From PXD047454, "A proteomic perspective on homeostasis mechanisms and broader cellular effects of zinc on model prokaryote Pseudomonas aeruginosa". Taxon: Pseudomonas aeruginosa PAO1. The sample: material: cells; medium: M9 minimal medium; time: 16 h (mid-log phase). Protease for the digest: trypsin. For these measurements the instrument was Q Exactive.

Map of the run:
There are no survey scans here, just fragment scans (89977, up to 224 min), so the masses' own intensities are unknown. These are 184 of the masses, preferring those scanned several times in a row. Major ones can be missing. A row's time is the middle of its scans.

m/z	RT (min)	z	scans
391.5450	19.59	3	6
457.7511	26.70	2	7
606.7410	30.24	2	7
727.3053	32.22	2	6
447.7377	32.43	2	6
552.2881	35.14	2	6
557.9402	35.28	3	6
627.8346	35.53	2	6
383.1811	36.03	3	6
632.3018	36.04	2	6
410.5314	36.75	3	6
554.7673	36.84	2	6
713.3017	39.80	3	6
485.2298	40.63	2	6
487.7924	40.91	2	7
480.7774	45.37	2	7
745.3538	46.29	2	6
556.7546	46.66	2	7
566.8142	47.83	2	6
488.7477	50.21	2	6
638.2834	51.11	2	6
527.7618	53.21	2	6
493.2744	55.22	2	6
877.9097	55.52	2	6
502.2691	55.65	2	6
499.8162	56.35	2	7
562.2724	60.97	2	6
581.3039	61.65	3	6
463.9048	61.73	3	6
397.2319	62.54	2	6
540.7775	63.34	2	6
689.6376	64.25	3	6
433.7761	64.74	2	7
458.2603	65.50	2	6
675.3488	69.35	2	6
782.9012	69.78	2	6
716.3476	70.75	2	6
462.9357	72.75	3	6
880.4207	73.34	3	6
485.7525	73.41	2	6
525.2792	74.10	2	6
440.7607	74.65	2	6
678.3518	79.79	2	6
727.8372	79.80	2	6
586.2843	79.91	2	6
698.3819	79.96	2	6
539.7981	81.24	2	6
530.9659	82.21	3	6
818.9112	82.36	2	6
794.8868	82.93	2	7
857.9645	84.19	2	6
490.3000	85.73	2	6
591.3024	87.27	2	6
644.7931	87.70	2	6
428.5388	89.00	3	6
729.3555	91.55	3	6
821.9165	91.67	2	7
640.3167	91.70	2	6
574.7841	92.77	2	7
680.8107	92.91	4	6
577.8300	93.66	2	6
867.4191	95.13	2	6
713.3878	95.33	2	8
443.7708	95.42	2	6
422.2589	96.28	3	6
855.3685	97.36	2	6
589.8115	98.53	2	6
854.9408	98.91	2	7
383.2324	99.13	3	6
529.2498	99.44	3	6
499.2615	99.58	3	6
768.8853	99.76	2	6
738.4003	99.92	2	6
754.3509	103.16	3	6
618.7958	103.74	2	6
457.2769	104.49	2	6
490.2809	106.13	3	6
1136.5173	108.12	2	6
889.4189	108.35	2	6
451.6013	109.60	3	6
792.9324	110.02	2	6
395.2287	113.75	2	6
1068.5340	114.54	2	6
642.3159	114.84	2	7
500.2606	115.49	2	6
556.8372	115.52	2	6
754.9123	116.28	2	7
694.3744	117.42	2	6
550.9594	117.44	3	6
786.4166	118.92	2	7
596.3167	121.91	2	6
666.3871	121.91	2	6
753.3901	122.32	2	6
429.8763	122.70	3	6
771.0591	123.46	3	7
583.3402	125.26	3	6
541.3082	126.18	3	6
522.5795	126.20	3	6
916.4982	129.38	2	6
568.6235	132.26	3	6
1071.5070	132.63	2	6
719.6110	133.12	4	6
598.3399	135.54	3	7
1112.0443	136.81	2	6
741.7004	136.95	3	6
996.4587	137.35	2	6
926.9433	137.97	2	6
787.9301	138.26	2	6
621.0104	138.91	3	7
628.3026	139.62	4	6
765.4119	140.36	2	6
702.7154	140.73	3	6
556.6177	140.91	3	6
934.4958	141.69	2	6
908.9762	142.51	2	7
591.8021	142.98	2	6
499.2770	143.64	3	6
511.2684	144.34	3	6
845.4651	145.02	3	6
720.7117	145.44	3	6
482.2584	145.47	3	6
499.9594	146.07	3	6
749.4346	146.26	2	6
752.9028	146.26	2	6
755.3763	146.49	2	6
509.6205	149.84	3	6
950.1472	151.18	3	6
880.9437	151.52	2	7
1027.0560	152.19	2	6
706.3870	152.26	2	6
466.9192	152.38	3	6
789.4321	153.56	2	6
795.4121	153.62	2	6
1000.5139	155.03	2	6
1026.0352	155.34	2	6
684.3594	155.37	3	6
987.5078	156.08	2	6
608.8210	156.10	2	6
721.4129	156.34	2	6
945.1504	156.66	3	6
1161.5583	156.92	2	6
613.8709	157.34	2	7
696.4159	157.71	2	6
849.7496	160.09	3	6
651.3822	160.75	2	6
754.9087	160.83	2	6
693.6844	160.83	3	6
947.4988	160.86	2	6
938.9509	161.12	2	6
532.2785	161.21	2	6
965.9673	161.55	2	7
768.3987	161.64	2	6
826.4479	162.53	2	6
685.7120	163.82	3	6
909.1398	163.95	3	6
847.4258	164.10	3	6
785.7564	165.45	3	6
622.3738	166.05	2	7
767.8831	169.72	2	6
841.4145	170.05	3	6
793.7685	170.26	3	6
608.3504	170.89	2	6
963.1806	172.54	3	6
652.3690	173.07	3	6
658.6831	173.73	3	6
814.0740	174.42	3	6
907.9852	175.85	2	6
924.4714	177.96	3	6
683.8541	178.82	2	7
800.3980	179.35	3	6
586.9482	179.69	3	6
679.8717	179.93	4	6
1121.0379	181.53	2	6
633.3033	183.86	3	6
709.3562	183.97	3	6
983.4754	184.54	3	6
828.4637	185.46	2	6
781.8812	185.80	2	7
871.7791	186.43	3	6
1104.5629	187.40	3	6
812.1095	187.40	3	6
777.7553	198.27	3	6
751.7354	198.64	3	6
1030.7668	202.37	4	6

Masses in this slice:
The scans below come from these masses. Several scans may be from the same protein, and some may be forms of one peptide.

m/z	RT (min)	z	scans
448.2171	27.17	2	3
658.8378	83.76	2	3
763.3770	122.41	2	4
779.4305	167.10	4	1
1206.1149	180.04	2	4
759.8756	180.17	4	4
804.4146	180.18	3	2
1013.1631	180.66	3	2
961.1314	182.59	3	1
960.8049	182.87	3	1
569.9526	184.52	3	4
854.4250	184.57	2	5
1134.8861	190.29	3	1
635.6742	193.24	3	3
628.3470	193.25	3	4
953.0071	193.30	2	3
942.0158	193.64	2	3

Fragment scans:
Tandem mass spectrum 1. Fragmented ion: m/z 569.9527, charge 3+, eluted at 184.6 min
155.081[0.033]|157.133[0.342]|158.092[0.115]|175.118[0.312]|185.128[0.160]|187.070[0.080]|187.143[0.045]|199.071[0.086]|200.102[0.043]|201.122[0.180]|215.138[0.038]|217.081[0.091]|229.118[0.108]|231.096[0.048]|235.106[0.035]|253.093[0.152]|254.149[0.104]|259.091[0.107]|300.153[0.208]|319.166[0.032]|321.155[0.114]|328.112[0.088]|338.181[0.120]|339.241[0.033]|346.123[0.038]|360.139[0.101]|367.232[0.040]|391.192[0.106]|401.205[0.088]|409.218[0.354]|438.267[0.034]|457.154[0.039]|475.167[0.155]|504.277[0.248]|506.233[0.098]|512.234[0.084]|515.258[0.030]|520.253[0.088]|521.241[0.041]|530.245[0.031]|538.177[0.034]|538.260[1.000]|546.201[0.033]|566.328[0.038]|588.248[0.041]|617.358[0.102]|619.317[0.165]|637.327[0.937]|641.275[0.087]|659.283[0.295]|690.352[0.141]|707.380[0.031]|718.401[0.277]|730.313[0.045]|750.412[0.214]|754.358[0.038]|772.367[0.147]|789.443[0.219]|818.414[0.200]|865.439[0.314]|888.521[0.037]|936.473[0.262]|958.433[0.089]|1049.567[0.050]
Putative peptide: ALDTEEIADIVEAYR
Reliability: high
Protein: Xenobiotic reductase (xenB, Q9HW45)
Identified fragments: y1 +R (175.118) | y2 +Y (338.181) | y3 +A (409.218) | y4 +E (538.260) | y5 +V (637.327) | y5++ (319.166) | y6 +I (750.412) | y7 +D (865.439) | y8 +A (936.473) | y9 +I (1049.567) | b2 +AL (185.128) | b3 +D (300.153) | b4 +T (401.205) | b5 +E (530.245) | b6 +E (659.283) | b7 +I (772.367) | b9 +AD (958.433) | y1-NH3 (158.092) | y2-NH3 (321.155) | y4-H2O (520.253) | y5-H2O (619.317) | b5-H2O (512.234) | b6-H2O (641.275) | b7-H2O (754.358) | a2 (157.133) | int. AD (187.070) | int. DT-H2O (199.071) | int. LD-CO (201.122) | int. DT (217.081) | int. LD (229.118) | int. TE (231.096) | int. AY (235.106) | int. EE (259.091) | int. DTE-H2O (328.112) | int. DTE (346.123) | int. TEE (360.139) | int. DTEE (475.167)

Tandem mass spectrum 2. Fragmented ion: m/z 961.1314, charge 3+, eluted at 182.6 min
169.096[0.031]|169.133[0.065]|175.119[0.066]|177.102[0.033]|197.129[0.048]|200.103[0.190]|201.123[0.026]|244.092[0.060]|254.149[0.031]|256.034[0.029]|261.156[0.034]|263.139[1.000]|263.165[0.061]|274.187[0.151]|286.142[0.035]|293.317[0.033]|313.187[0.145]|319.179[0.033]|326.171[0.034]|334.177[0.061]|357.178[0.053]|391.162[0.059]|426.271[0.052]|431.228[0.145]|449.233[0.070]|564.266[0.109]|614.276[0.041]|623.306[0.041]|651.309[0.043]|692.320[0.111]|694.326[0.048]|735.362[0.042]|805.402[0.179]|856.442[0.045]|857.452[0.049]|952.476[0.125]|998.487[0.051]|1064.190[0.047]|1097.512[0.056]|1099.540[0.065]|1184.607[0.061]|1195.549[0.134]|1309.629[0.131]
Putative peptide: AAGFDGVEIHGANGYLLDQFLQDSTNK with an M+1 precursor
Reliability: fairly high
Protein: Xenobiotic reductase (xenB, Q9HW45)
Identified fragments: y2 +NK (261.156) | y4 +ST (449.233) | y5 +D (564.266) | y6 +Q (692.320) | y7 +L (805.402) | y8 +F (952.476) | y10 +DQ (1195.549) | b3 +AAG (200.103) | y4-H2O (431.228) | int. GVE (286.142) | int. GYL (334.177) | int. LDQ (357.178) | int. DQF (391.162)

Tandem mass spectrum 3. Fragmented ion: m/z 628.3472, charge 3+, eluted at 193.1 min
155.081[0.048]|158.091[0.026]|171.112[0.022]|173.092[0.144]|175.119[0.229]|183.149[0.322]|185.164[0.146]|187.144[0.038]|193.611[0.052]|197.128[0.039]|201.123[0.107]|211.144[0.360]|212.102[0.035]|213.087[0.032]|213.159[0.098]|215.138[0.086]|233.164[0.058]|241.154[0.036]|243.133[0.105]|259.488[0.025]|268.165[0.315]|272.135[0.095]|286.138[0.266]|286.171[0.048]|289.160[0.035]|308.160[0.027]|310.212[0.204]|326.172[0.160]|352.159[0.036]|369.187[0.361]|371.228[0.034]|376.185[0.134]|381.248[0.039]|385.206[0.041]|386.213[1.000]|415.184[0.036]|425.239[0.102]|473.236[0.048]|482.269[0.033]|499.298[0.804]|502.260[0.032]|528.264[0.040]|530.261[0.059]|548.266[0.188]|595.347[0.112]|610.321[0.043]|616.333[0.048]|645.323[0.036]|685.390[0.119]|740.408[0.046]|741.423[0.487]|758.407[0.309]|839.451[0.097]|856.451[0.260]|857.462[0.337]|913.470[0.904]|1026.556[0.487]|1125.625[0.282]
Putative peptide: ATLFDPIVLGDLELPNR
Reliability: high
Protein: Xenobiotic reductase (xenB, Q9HW45)
Identified fragments: y1 +R (175.119) | y2 +N (289.160) | y3 +P (386.213) | y3++ (193.611) | y4 +L (499.298) | y6 +LE (741.423) | y7 +D (856.451) | y8 +G (913.470) | y9 +L (1026.556) | y10 +V (1125.625) | b2 +AT (173.092) | b5 +LFD (548.266) | b6 +P (645.323) | b7 +I (758.407) | y1-NH3 (158.091) | y2-NH3 (272.135) | y3-NH3 (369.187) | y4-NH3 (482.269) | b2-H2O (155.081) | b3-H2O (268.165) | b5-H2O (530.261) | int. LG (171.112) | int. PI-CO (183.149) | int. IV-CO (185.164) | int. TL-CO (187.144) | int. TL-H2O (197.128) | int. PI (211.144) | int. PN (212.102) | int. DP (213.087) | int. IV (213.159) | int. TL (215.138) | int. LE (243.133) | int. LGD (286.138) | int. PIV (310.212) | int. DPI (326.172) | int. LFD (376.185) | int. VLGD (385.206) | int. GDLE (415.184) | int. DPIV (425.239) | int. LFDP (473.236) | int. PIVLGD (595.347)

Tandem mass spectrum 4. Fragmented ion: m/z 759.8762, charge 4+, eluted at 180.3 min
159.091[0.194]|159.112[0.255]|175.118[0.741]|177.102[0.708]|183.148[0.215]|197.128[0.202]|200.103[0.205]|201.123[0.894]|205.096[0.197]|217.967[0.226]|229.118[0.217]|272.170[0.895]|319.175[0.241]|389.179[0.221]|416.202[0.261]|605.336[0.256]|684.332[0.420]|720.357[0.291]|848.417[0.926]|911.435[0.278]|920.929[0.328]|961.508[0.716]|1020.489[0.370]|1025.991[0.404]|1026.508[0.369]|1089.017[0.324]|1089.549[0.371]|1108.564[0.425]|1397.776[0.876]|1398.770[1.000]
Putative peptide: AAGFDGVEIHGANGYLLDQFLQDSTNKR
Reliability: fairly high
Protein: Xenobiotic reductase (xenB, Q9HW45)
Identified fragments: y1 +R (175.118) | y5 (605.336) | y6 +D (720.357) | y7 +Q (848.417) | y8 +L (961.508) | y9 +F (1108.564) | b3 +AAG (200.103) | y7-NH3++ (416.202)

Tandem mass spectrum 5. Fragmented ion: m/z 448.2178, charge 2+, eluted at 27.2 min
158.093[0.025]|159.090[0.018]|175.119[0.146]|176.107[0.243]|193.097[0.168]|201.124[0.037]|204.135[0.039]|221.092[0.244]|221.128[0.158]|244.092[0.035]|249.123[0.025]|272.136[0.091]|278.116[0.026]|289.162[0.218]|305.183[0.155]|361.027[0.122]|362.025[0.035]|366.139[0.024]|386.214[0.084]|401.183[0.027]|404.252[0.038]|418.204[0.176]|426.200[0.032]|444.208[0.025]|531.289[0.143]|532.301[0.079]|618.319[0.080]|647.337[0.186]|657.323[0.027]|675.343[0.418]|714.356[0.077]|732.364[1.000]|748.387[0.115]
Putative peptide: YGGSIENR
Reliability: high
Protein: Xenobiotic reductase (xenB, Q9HW45)
Identified fragments: y1 +R (175.119) | y2 +N (289.162) | y3 +E (418.204) | y4 +I (531.289) | y5 +S (618.319) | y6 +G (675.343) | y7 +G (732.364) | b2 +YG (221.092) | b3 +G (278.116) | y1-NH3 (158.093) | y2-NH3 (272.136) | y7-H2O (714.356) | a2 (193.097) | int. SI (201.124) | int. EN (244.092) | int. SIEN (444.208)

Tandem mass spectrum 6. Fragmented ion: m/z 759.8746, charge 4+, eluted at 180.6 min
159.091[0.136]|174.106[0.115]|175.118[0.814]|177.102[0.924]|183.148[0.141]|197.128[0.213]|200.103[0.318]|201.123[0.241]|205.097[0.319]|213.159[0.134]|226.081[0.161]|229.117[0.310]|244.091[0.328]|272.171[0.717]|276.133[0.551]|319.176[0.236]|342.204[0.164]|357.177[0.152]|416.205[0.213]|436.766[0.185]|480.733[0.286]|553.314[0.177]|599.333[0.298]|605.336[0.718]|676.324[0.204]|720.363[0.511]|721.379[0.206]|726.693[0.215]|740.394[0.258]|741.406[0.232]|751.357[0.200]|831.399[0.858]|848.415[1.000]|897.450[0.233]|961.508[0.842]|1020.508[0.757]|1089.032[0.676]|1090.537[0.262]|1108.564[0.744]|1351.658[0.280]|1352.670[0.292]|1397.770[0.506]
Same precursor as scan 4 and at about the same time. Shared peaks include that scan's b3, y1, y5, y6, y7, y8 and y9.
Putative peptide: AAGFDGVEIHGANGYLLDQFLQDSTNKR
Reliability: fairly high
Protein: Xenobiotic reductase (xenB, Q9HW45)
Identified fragments: y1 +R (175.118) | y5 (605.336) | y6 +D (720.363) | y7 +Q (848.415) | y8 +L (961.508) | y9 +F (1108.564) | y11 +DQ (1351.658) | y11++ (676.324) | y18++ (1020.508) | y19++ +H (1089.032) | y24+++ (897.450) | b3 +AAG (200.103) | y7-NH3 (831.399) | y7-NH3++ (416.205) | int. GF-CO (177.102) | int. VE-CO (201.123) | int. GF (205.097) | int. VE (229.117) | int. DQ (244.091) | int. QF (276.133) | int. VEI (342.204) | int. LDQ (357.177) | y11 iso1 (1352.670)

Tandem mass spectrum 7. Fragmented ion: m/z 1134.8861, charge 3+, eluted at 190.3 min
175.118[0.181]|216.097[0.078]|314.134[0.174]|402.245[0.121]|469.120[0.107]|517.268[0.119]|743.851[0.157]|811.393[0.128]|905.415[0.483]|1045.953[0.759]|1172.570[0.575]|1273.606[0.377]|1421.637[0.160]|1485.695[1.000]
Putative peptide: ADAGLILSEATAVTPMGVGYPDTPGIWSDDQVR
Reliability: low
Protein: Xenobiotic reductase (xenB, Q9HW45), if the peptide is right
Identified fragments: y1 +R (175.118) | y3 +QV (402.245) | y4 +D (517.268) | y7 +WSD (905.415) | y10 +PGI (1172.570) | y11 +T (1273.606) | y13 +PD (1485.695) | int. PDT (314.134)

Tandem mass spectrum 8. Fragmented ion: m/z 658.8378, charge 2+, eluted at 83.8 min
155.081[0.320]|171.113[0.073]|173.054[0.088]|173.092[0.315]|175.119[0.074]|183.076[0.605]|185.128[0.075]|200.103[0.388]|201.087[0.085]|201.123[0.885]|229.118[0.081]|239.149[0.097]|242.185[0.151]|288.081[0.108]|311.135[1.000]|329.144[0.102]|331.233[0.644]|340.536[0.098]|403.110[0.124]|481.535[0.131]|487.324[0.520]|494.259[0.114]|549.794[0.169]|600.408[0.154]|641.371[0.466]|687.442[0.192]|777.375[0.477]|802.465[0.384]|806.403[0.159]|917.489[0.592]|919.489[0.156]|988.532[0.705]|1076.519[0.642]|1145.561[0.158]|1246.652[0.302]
Putative peptide: EAQADDSIGVALK
Reliability: high
Protein: Xenobiotic reductase (xenB, Q9HW45)
Identified fragments: y3 +ALK (331.233) | y5 +GV (487.324) | y6 +I (600.408) | y7 +S (687.442) | y8 +D (802.465) | y9 +D (917.489) | y10 +A (988.532) | b2 +EA (201.087) | b3 +Q (329.144) | y2-H2O (242.185) | y11-H2O++ (549.794) | b2-H2O (183.076) | b3-H2O (311.135) | a2 (173.092) | int. IG (171.113) | int. AL (185.128) | int. AQ (200.103) | int. SI (201.123)

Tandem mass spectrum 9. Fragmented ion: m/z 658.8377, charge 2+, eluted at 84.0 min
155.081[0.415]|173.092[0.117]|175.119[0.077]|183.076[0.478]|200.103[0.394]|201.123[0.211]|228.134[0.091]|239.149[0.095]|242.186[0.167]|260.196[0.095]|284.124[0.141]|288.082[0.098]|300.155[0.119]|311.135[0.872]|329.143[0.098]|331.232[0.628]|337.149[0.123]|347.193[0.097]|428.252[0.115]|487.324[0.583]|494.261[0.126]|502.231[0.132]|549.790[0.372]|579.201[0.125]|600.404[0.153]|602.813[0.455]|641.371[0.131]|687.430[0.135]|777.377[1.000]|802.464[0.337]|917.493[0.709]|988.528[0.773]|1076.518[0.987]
Same precursor as scan 8 and at about the same time. Recurring here: that scan's b3, y3, y5, y6, y7, y8, y9 and y10.
Putative peptide: EAQADDSIGVALK
Reliability: high
Protein: Xenobiotic reductase (xenB, Q9HW45)
Identified fragments: y2 +LK (260.196) | y3 +A (331.232) | y5 +GV (487.324) | y6 +I (600.404) | y7 +S (687.430) | y8 +D (802.464) | y9 +D (917.493) | y10 +A (988.528) | b3 +EAQ (329.143) | y11-H2O++ (549.790) | b2-H2O (183.076) | b3-H2O (311.135) | a2 (173.092) | int. AQ (200.103) | int. SI (201.123) | int. GVA (228.134)
Further peaks fit a co-eluting peptide: LKGELPADFAEK, 2+, precursor 659.36. Ions: b2 (242.186) | y3 (347.193) | b4 (428.252) | y4 (494.261) | y7 (777.377) | y10 (1076.518)

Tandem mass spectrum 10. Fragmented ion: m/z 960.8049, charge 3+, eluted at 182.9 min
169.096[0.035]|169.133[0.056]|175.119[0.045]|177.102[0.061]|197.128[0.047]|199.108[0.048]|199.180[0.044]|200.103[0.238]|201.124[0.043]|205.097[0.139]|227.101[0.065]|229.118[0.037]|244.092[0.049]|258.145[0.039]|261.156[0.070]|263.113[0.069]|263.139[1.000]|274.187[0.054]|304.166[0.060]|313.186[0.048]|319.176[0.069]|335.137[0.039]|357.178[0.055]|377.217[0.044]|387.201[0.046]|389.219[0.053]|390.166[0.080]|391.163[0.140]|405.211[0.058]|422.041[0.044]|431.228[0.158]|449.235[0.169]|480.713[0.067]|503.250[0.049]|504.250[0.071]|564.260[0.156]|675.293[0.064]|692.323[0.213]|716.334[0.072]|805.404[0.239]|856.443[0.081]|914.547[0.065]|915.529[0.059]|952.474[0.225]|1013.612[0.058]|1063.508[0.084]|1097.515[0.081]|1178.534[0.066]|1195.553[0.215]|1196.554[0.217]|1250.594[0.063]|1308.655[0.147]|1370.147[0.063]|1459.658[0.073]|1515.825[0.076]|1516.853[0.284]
Compared with scan 6, the neutral mass is about 156.08 Da lighter. Recurring here: that scan's b3. Shifted by that mass: scan 6's y7 to 692.323 (y6 here), y9 to 952.474 (y8 here).
Putative peptide: AAGFDGVEIHGANGYLLDQFLQDSTNK
Reliability: fairly high
Protein: Xenobiotic reductase (xenB, Q9HW45)
Identified fragments: y2 +NK (261.156) | y4 +ST (449.235) | y5 +D (564.260) | y6 +Q (692.323) | y7 +L (805.404) | y8 +F (952.474) | y10 +DQ (1195.553) | b3 +AAG (200.103) | b15 (1459.658) | y4-H2O (431.228) | y6-NH3 (675.293) | y9-NH3 (1063.508) | y10-NH3 (1178.534) | int. NGY (335.137) | int. LDQ (357.178) | int. QFL (389.219) | int. DQF (391.163) | y10 iso1 (1196.554)

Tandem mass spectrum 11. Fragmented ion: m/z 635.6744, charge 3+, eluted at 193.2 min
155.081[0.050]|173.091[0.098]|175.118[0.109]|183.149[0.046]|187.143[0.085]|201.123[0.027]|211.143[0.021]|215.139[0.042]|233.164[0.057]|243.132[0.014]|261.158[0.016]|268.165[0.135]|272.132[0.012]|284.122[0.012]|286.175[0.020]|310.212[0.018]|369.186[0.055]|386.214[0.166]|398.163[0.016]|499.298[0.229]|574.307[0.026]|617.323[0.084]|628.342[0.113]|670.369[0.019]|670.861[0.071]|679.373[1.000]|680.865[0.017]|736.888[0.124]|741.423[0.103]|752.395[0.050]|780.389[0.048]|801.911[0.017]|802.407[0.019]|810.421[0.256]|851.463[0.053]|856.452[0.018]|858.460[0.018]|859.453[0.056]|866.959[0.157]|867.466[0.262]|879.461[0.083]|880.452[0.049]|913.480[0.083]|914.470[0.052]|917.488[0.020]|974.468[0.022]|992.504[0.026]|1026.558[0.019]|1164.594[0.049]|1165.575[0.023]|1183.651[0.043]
Against scan 3, this peptide measures about 21.98 Da heavier. Recurring here: scan 3's b2, y1, y3, y4, y6, y7, y8 and y9. Shifted by that mass: scan 3's b7 to 780.389.
Putative peptide: ATLFDPIVLGDLELPNR with a sodium ion in place of a proton (+21.982 Da); the site is not settled
Reliability: fairly high
Protein: Xenobiotic reductase (xenB, Q9HW45)
Identified fragments: y1 +R (175.118) | y3 +PN (386.214) | y4 +L (499.298) | y5 +E (628.342) | y6 +L (741.423) | y7 +D (856.452) | y8 +G (913.480) | y9 +L (1026.558) | y13++ (736.888) | y14++ +F (810.421) | y15++ +L (866.959) | y16++ +T (917.488) | b2 +AT (173.091) | b3 +L (286.175) | b7 (780.389) | b8 +V (879.461) | b11 +LGD (1164.594) | y2-NH3 (272.132) | y3-NH3 (369.186) | y14-NH3++ (801.911) | y15-NH3++ (858.460) | b2-H2O (155.081) | b3-H2O (268.165) | a7 (752.395) | a8 (851.463) | int. PI-CO (183.149) | int. TL-CO (187.143) | int. PI (211.143) | int. TL (215.139) | int. LF-CO (233.164) | int. LE (243.132) | int. LF (261.158) | int. PIV (310.212) | y14-NH3++ iso1 (802.407) | y15++ iso1 (867.466)

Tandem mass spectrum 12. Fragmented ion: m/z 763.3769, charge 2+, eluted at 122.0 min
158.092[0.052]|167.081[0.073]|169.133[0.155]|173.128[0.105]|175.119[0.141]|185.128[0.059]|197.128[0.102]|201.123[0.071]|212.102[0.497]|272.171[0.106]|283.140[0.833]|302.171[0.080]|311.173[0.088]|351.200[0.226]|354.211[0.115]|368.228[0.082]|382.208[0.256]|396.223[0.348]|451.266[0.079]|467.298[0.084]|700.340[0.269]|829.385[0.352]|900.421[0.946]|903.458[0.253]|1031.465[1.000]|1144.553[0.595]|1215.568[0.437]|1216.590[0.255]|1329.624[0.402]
Putative peptide: VPNALMAEYYAQR
Reliability: high
Protein: Xenobiotic reductase (xenB, Q9HW45)
Identified fragments: y1 +R (175.119) | y5 (700.340) | y6 +E (829.385) | y7 +A (900.421) | y8 +M (1031.465) | y9 +L (1144.553) | y11 +NA (1329.624) | b2 +VP (197.128) | b3 +N (311.173) | b4 +A (382.208) | y1-NH3 (158.092) | a2 (169.133) | a4 (354.211) | int. AL (185.128) | int. PN (212.102) | int. PNA (283.140) | int. PNAL (396.223)

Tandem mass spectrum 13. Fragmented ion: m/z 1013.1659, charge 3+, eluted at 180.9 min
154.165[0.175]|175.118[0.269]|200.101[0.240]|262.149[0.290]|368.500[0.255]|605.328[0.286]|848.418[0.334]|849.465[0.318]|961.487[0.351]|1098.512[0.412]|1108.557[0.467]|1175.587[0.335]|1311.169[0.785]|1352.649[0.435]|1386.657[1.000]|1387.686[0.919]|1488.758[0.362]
Putative peptide: AAGFDGVEIHGANGYLLDQFLQDSTNKR with an M+1 precursor
Reliability: low
Protein: Xenobiotic reductase (xenB, Q9HW45), if the peptide is right
Identified fragments: y1 +R (175.118) | y5 (605.328) | y7 +QD (848.418) | y8 +L (961.487) | y9 +F (1108.557) | b3 +AAG (200.101)

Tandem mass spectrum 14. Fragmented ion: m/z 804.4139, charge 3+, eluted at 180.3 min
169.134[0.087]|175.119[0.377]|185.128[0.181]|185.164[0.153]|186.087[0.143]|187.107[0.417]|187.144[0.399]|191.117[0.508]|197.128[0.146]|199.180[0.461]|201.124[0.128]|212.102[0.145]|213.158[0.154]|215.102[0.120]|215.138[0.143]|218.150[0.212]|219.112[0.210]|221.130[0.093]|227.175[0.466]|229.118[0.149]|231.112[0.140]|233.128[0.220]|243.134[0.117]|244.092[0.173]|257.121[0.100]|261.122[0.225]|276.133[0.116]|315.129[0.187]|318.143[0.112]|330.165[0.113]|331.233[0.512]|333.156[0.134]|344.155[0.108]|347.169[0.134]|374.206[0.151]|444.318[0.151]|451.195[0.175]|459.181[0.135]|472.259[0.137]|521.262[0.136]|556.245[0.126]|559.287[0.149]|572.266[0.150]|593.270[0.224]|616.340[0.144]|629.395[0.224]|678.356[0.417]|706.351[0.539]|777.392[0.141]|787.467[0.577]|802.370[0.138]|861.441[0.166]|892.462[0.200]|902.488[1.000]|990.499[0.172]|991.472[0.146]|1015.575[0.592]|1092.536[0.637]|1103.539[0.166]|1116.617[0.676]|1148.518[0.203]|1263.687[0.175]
Putative peptide: AFGGPYIANEQFTLDSANAILAK
Reliability: high
Protein: Xenobiotic reductase (xenB, Q9HW45)
Identified fragments: y2 +AK (218.150) | y3 +L (331.233) | y4 +I (444.318) | y6 +NA (629.395) | y8 +SA (787.467) | y9 +D (902.488) | y10 +L (1015.575) | y11 +T (1116.617) | y12 +F (1263.687) | b2 +AF (219.112) | b3 +G (276.133) | b4 +G (333.156) | b6 +PY (593.270) | b7 +I (706.351) | b8 +A (777.392) | b11 +NEQ (1148.518) | y2-NH3 (201.124) | a2 (191.117) | a7 (678.356) | int. IA (185.128) | int. AN (186.087) | int. TL-CO (187.144) | int. TL-H2O (197.128) | int. IL-CO (199.180) | int. GGP (212.102) | int. TL (215.138) | int. IL (227.175) | int. LD (229.118) | int. PY-CO (233.128) | int. NE (244.092) | int. ANA (257.121) | int. PY (261.122) | int. ANE (315.129) | int. GPY (318.143) | int. TLD (330.165) | int. SANA (344.155) | int. PYI (374.206) | int. PYIAN (559.287)

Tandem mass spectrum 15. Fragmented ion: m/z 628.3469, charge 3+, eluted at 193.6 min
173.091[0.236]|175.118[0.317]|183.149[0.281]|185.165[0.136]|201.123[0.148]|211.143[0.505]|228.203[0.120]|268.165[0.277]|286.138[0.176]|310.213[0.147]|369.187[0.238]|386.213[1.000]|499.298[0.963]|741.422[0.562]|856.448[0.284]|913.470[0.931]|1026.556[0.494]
The same precursor as scan 3. The peaks in common include that scan's b2, y1, y3, y4, y6, y7, y8 and y9.
Putative peptide: ATLFDPIVLGDLELPNR
Reliability: high
Protein: Xenobiotic reductase (xenB, Q9HW45)
Identified fragments: y1 +R (175.118) | y3 +PN (386.213) | y4 +L (499.298) | y6 +LE (741.422) | y7 +D (856.448) | y8 +G (913.470) | y9 +L (1026.556) | b2 +AT (173.091) | y3-NH3 (369.187) | b3-H2O (268.165) | int. PI-CO (183.149) | int. PI (211.143) | int. LGD (286.138) | int. PIV (310.213)

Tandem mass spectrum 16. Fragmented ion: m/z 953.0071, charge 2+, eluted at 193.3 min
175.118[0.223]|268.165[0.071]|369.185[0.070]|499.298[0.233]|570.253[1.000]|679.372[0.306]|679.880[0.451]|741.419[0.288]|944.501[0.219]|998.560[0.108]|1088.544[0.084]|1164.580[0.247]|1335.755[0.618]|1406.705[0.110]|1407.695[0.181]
Putative peptide: ATLFDPIVLGDLELPNR, carrying a sodium ion in place of a proton (+21.982 Da) at an undetermined site
Reliability: low
Protein: Xenobiotic reductase (xenB, Q9HW45), if the peptide is right
Identified fragments: y1 +R (175.118) | y4 +LPN (499.298) | y6 +LE (741.419) | y12 (1335.755) | b5 (570.253) | b11 (1164.580) | b13 +LE (1406.705) | y3-NH3 (369.185) | b3-H2O (268.165) | precursor-NH3++ (944.501)

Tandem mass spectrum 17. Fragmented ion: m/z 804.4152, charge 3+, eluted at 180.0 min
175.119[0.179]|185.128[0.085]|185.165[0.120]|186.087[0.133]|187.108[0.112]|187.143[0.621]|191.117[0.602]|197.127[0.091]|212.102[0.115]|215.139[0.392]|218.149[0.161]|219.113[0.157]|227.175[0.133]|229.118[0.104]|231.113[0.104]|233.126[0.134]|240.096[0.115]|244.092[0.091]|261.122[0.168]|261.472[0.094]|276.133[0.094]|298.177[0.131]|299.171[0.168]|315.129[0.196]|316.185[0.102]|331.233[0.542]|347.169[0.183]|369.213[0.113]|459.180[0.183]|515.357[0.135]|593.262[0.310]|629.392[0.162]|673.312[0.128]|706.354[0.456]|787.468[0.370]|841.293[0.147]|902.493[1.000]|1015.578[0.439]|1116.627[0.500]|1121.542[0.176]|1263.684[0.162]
Same precursor as scan 14 and at about the same time. Shared peaks include scan 14's y2, y3, y6, y8, y9, y10, y11 and y12.
Putative peptide: AFGGPYIANEQFTLDSANAILAK
Reliability: high
Protein: Xenobiotic reductase (xenB, Q9HW45)
Identified fragments: y2 +AK (218.149) | y3 +L (331.233) | y5 +AI (515.357) | y6 +N (629.392) | y8 +SA (787.468) | y9 +D (902.493) | y10 +L (1015.578) | y11 +T (1116.627) | y12 +F (1263.684) | b2 +AF (219.113) | b3 +G (276.133) | b6 +GPY (593.262) | b7 +I (706.354) | a2 (191.117) | int. IA (185.128) | int. AN (186.087) | int. TL-CO (187.143) | int. TL-H2O (197.127) | int. GGP (212.102) | int. TL (215.139) | int. IL (227.175) | int. LD (229.118) | int. PY-CO (233.126) | int. NE (244.092) | int. PY (261.122) | int. IAN (299.171) | int. ANE (315.129)

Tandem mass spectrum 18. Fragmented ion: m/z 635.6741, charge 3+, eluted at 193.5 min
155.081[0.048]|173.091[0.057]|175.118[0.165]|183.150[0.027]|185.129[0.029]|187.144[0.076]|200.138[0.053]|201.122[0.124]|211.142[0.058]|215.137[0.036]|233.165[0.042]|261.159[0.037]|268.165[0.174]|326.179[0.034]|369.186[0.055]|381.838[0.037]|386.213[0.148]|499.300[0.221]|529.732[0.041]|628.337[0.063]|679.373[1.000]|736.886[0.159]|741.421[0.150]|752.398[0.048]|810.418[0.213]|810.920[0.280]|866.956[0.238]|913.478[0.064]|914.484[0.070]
The same precursor as scan 11 and at about the same time. A modification may sit on another residue here, which would move the fragments between the two sites. Shared peaks include scan 11's y1, y3, y4, y5, y6, y13++, y14++ and y15++.
Putative peptide: ATLFDPIVLGDLELPNR with a sodium ion in place of a proton (+21.982 Da) (unlocalised)
Reliability: fairly high
Protein: Xenobiotic reductase (xenB, Q9HW45)
Identified fragments: y1 +R (175.118) | y3 +PN (386.213) | y4 +L (499.300) | y5 +E (628.337) | y6 +L (741.421) | y12++ (679.373) | y13++ +D (736.886) | y14++ +F (810.418) | y15++ +L (866.956) | b2 +AT (173.091) | y3-NH3 (369.186) | b2-H2O (155.081) | b3-H2O (268.165) | int. PI-CO (183.150) | int. TL-CO (187.144) | int. PI (211.142) | int. TL (215.137) | int. LF-CO (233.165) | int. LF (261.159) | y14++ iso1 (810.920)

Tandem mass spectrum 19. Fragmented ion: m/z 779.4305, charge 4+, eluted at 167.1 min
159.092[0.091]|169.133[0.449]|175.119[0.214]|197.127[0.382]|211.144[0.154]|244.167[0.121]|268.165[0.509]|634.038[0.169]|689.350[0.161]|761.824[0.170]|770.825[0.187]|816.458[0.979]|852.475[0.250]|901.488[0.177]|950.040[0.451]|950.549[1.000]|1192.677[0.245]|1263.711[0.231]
Putative peptide: ISDPLYLNGELPVAPSAIAAEGHVSLVRPK with an M+1 precursor
Reliability: low
Protein: Xenobiotic reductase (xenB, Q9HW45), if the peptide is right
Identified fragments: y2 +PK (244.167) | y11 (1192.677) | y12 +A (1263.711) | y16++ (816.458) | y19++ +PVA (950.040) | b6 (689.350) | int. PVA (268.165) | y19++ iso1 (950.549)

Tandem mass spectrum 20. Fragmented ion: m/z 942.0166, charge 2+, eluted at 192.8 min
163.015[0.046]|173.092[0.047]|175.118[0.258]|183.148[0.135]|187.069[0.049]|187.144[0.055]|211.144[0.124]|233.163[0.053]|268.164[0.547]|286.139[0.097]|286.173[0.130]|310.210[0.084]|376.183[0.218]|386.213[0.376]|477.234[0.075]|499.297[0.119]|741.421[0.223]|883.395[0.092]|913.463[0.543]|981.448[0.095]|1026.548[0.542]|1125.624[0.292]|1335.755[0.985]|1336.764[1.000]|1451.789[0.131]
Same neutral mass as scan 15, in a different charge state. Recurring here: that scan's b2, y1, y3, y4, y6, y8 and y9.
Putative peptide: ATLFDPIVLGDLELPNR
Reliability: high
Protein: Xenobiotic reductase (xenB, Q9HW45)
Identified fragments: y1 +R (175.118) | y3 +PN (386.213) | y4 +L (499.297) | y6 +LE (741.421) | y8 +GD (913.463) | y9 +L (1026.548) | y10 +V (1125.624) | y12 +PI (1335.755) | b2 +AT (173.092) | b3 +L (286.173) | b3-H2O (268.164) | int. PI-CO (183.148) | int. PI (211.144) | int. LGD (286.139) | int. PIV (310.210) | int. LFD (376.183) | int. TLFD (477.234) | y12 iso1 (1336.764)

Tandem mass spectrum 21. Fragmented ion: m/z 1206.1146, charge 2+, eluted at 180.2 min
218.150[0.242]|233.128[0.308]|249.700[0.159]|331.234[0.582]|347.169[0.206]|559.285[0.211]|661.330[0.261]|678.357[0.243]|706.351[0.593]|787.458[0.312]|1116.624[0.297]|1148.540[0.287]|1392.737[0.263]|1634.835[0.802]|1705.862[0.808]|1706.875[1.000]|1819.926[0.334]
The same neutral mass as scan 14, in a different charge state and at about the same time. Shared peaks include that scan's b7, b11, y2, y3, y8 and y11.
Putative peptide: AFGGPYIANEQFTLDSANAILAK
Reliability: fairly high
Protein: Xenobiotic reductase (xenB, Q9HW45)
Identified fragments: y2 +AK (218.150) | y3 +L (331.234) | y8 (787.458) | y11 +TLD (1116.624) | y15 (1634.835) | y16 +A (1705.862) | b7 (706.351) | b11 (1148.540) | a7 (678.357) | int. PYIAN (559.285) | y16 iso1 (1706.875)

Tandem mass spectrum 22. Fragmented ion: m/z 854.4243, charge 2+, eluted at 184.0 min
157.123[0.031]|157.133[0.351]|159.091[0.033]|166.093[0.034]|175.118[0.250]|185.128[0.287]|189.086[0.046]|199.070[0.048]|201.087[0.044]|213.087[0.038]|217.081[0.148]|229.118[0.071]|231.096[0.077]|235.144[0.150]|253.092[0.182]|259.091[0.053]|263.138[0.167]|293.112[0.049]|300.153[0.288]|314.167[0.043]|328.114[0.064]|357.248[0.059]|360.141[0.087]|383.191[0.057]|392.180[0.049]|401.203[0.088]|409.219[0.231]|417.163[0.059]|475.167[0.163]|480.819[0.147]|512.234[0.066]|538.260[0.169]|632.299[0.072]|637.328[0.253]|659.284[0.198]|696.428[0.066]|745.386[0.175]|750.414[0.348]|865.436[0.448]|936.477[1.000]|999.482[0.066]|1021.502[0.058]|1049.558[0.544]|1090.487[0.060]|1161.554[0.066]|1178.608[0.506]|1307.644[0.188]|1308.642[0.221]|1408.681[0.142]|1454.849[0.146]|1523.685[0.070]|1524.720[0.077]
The same neutral mass as scan 1, in a different charge state. Shared peaks include that scan's y1, y3, y4, y5, y6, y7, y8 and y9.
Putative peptide: ALDTEEIADIVEAYR
Reliability: high
Protein: Xenobiotic reductase (xenB, Q9HW45)
Identified fragments: y1 +R (175.118) | y3 +AY (409.219) | y4 +E (538.260) | y5 +V (637.328) | y6 +I (750.414) | y7 +D (865.436) | y8 +A (936.477) | y9 +I (1049.558) | y10 +E (1178.608) | y11 +E (1307.644) | y12 +T (1408.681) | b2 +AL (185.128) | b3 +D (300.153) | b4 +T (401.203) | b6 +EE (659.284) | b4-H2O (383.191) | b5-H2O (512.234) | a2 (157.133) | int. DT-CO (189.086) | int. DT-H2O (199.070) | int. EA (201.087) | int. TE-H2O (213.087) | int. DT (217.081) | int. LD (229.118) | int. TE (231.096) | int. EE (259.091) | int. TEE (360.141) | int. DTEE (475.167) | y11 iso1 (1308.642)

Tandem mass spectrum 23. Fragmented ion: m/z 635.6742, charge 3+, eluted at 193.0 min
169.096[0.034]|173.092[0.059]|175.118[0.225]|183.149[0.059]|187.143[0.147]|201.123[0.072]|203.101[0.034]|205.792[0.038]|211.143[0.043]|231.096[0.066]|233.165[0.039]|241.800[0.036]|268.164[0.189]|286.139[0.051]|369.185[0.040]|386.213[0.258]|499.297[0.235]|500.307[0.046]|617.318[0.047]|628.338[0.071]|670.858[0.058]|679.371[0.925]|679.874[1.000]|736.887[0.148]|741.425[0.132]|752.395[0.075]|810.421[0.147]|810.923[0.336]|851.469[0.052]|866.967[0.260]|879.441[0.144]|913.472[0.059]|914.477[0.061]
The same precursor as scan 18. Recurring here: that scan's y3, y4, y5, y6, y12++, y13++, y14++ and y15++.
Putative peptide: ATLFDPIVLGDLELPNR, carrying a sodium ion in place of a proton (+21.982 Da) at an undetermined site
Reliability: fairly high
Protein: Xenobiotic reductase (xenB, Q9HW45)
Identified fragments: y1 +R (175.118) | y3 +PN (386.213) | y4 +L (499.297) | y5 +E (628.338) | y6 +L (741.425) | y12++ (679.371) | y13++ +D (736.887) | y14++ +F (810.421) | y15++ +L (866.967) | b2 +AT (173.092) | y3-NH3 (369.185) | y12-NH3++ (670.858) | b3-H2O (268.164) | int. PI-CO (183.149) | int. PI (211.143) | y12++ iso1 (679.874)

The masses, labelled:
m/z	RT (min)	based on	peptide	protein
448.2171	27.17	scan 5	YGGSIENR	xenB
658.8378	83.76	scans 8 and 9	EAQADDSIGVALK	xenB
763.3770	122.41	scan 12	VPNALMAEYYAQR	xenB
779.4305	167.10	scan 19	ISDPLYLNGELPVAPSAIAAEGHVSLVRPK with an M+1 precursor (uncertain)	xenB, if the peptide is right
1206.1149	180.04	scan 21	AFGGPYIANEQFTLDSANAILAK	xenB
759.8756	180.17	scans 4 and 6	AAGFDGVEIHGANGYLLDQFLQDSTNKR	xenB
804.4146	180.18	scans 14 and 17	AFGGPYIANEQFTLDSANAILAK	xenB
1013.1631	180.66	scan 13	AAGFDGVEIHGANGYLLDQFLQDSTNKR with an M+1 precursor (uncertain)	xenB, if the peptide is right
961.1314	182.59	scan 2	AAGFDGVEIHGANGYLLDQFLQDSTNK with an M+1 precursor	xenB
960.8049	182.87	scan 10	AAGFDGVEIHGANGYLLDQFLQDSTNK	xenB
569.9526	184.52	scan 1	ALDTEEIADIVEAYR	xenB
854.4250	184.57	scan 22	ALDTEEIADIVEAYR	xenB
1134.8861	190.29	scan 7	ADAGLILSEATAVTPMGVGYPDTPGIWSDDQVR (uncertain)	xenB, if the peptide is right
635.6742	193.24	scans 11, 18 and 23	ATLFDPIVLGDLELPNR + a sodium ion in place of a proton (+21.982 Da) (site open)	xenB
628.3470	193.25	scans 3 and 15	ATLFDPIVLGDLELPNR	xenB
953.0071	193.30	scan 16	ATLFDPIVLGDLELPNR and a sodium ion in place of a proton (+21.982 Da), position not fixed by the fragments (only a guess)	xenB, if the peptide is right
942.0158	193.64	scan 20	ATLFDPIVLGDLELPNR	xenB

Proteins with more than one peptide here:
- Scans 1, 2, 3, 4, 5, 6, 8, 9, 10, 11, 12, 14, 15, 17, 18, 20, 21, 22 and 23: 8 peptides of Xenobiotic reductase (xenB, Q9HW45). These scans cover residues 2-18, 34-46, 142-156, 164-191, 195-202, 263-275 and 277-299 of its 350 residues. Scans 7, 13, 16 and 19 may belong here too.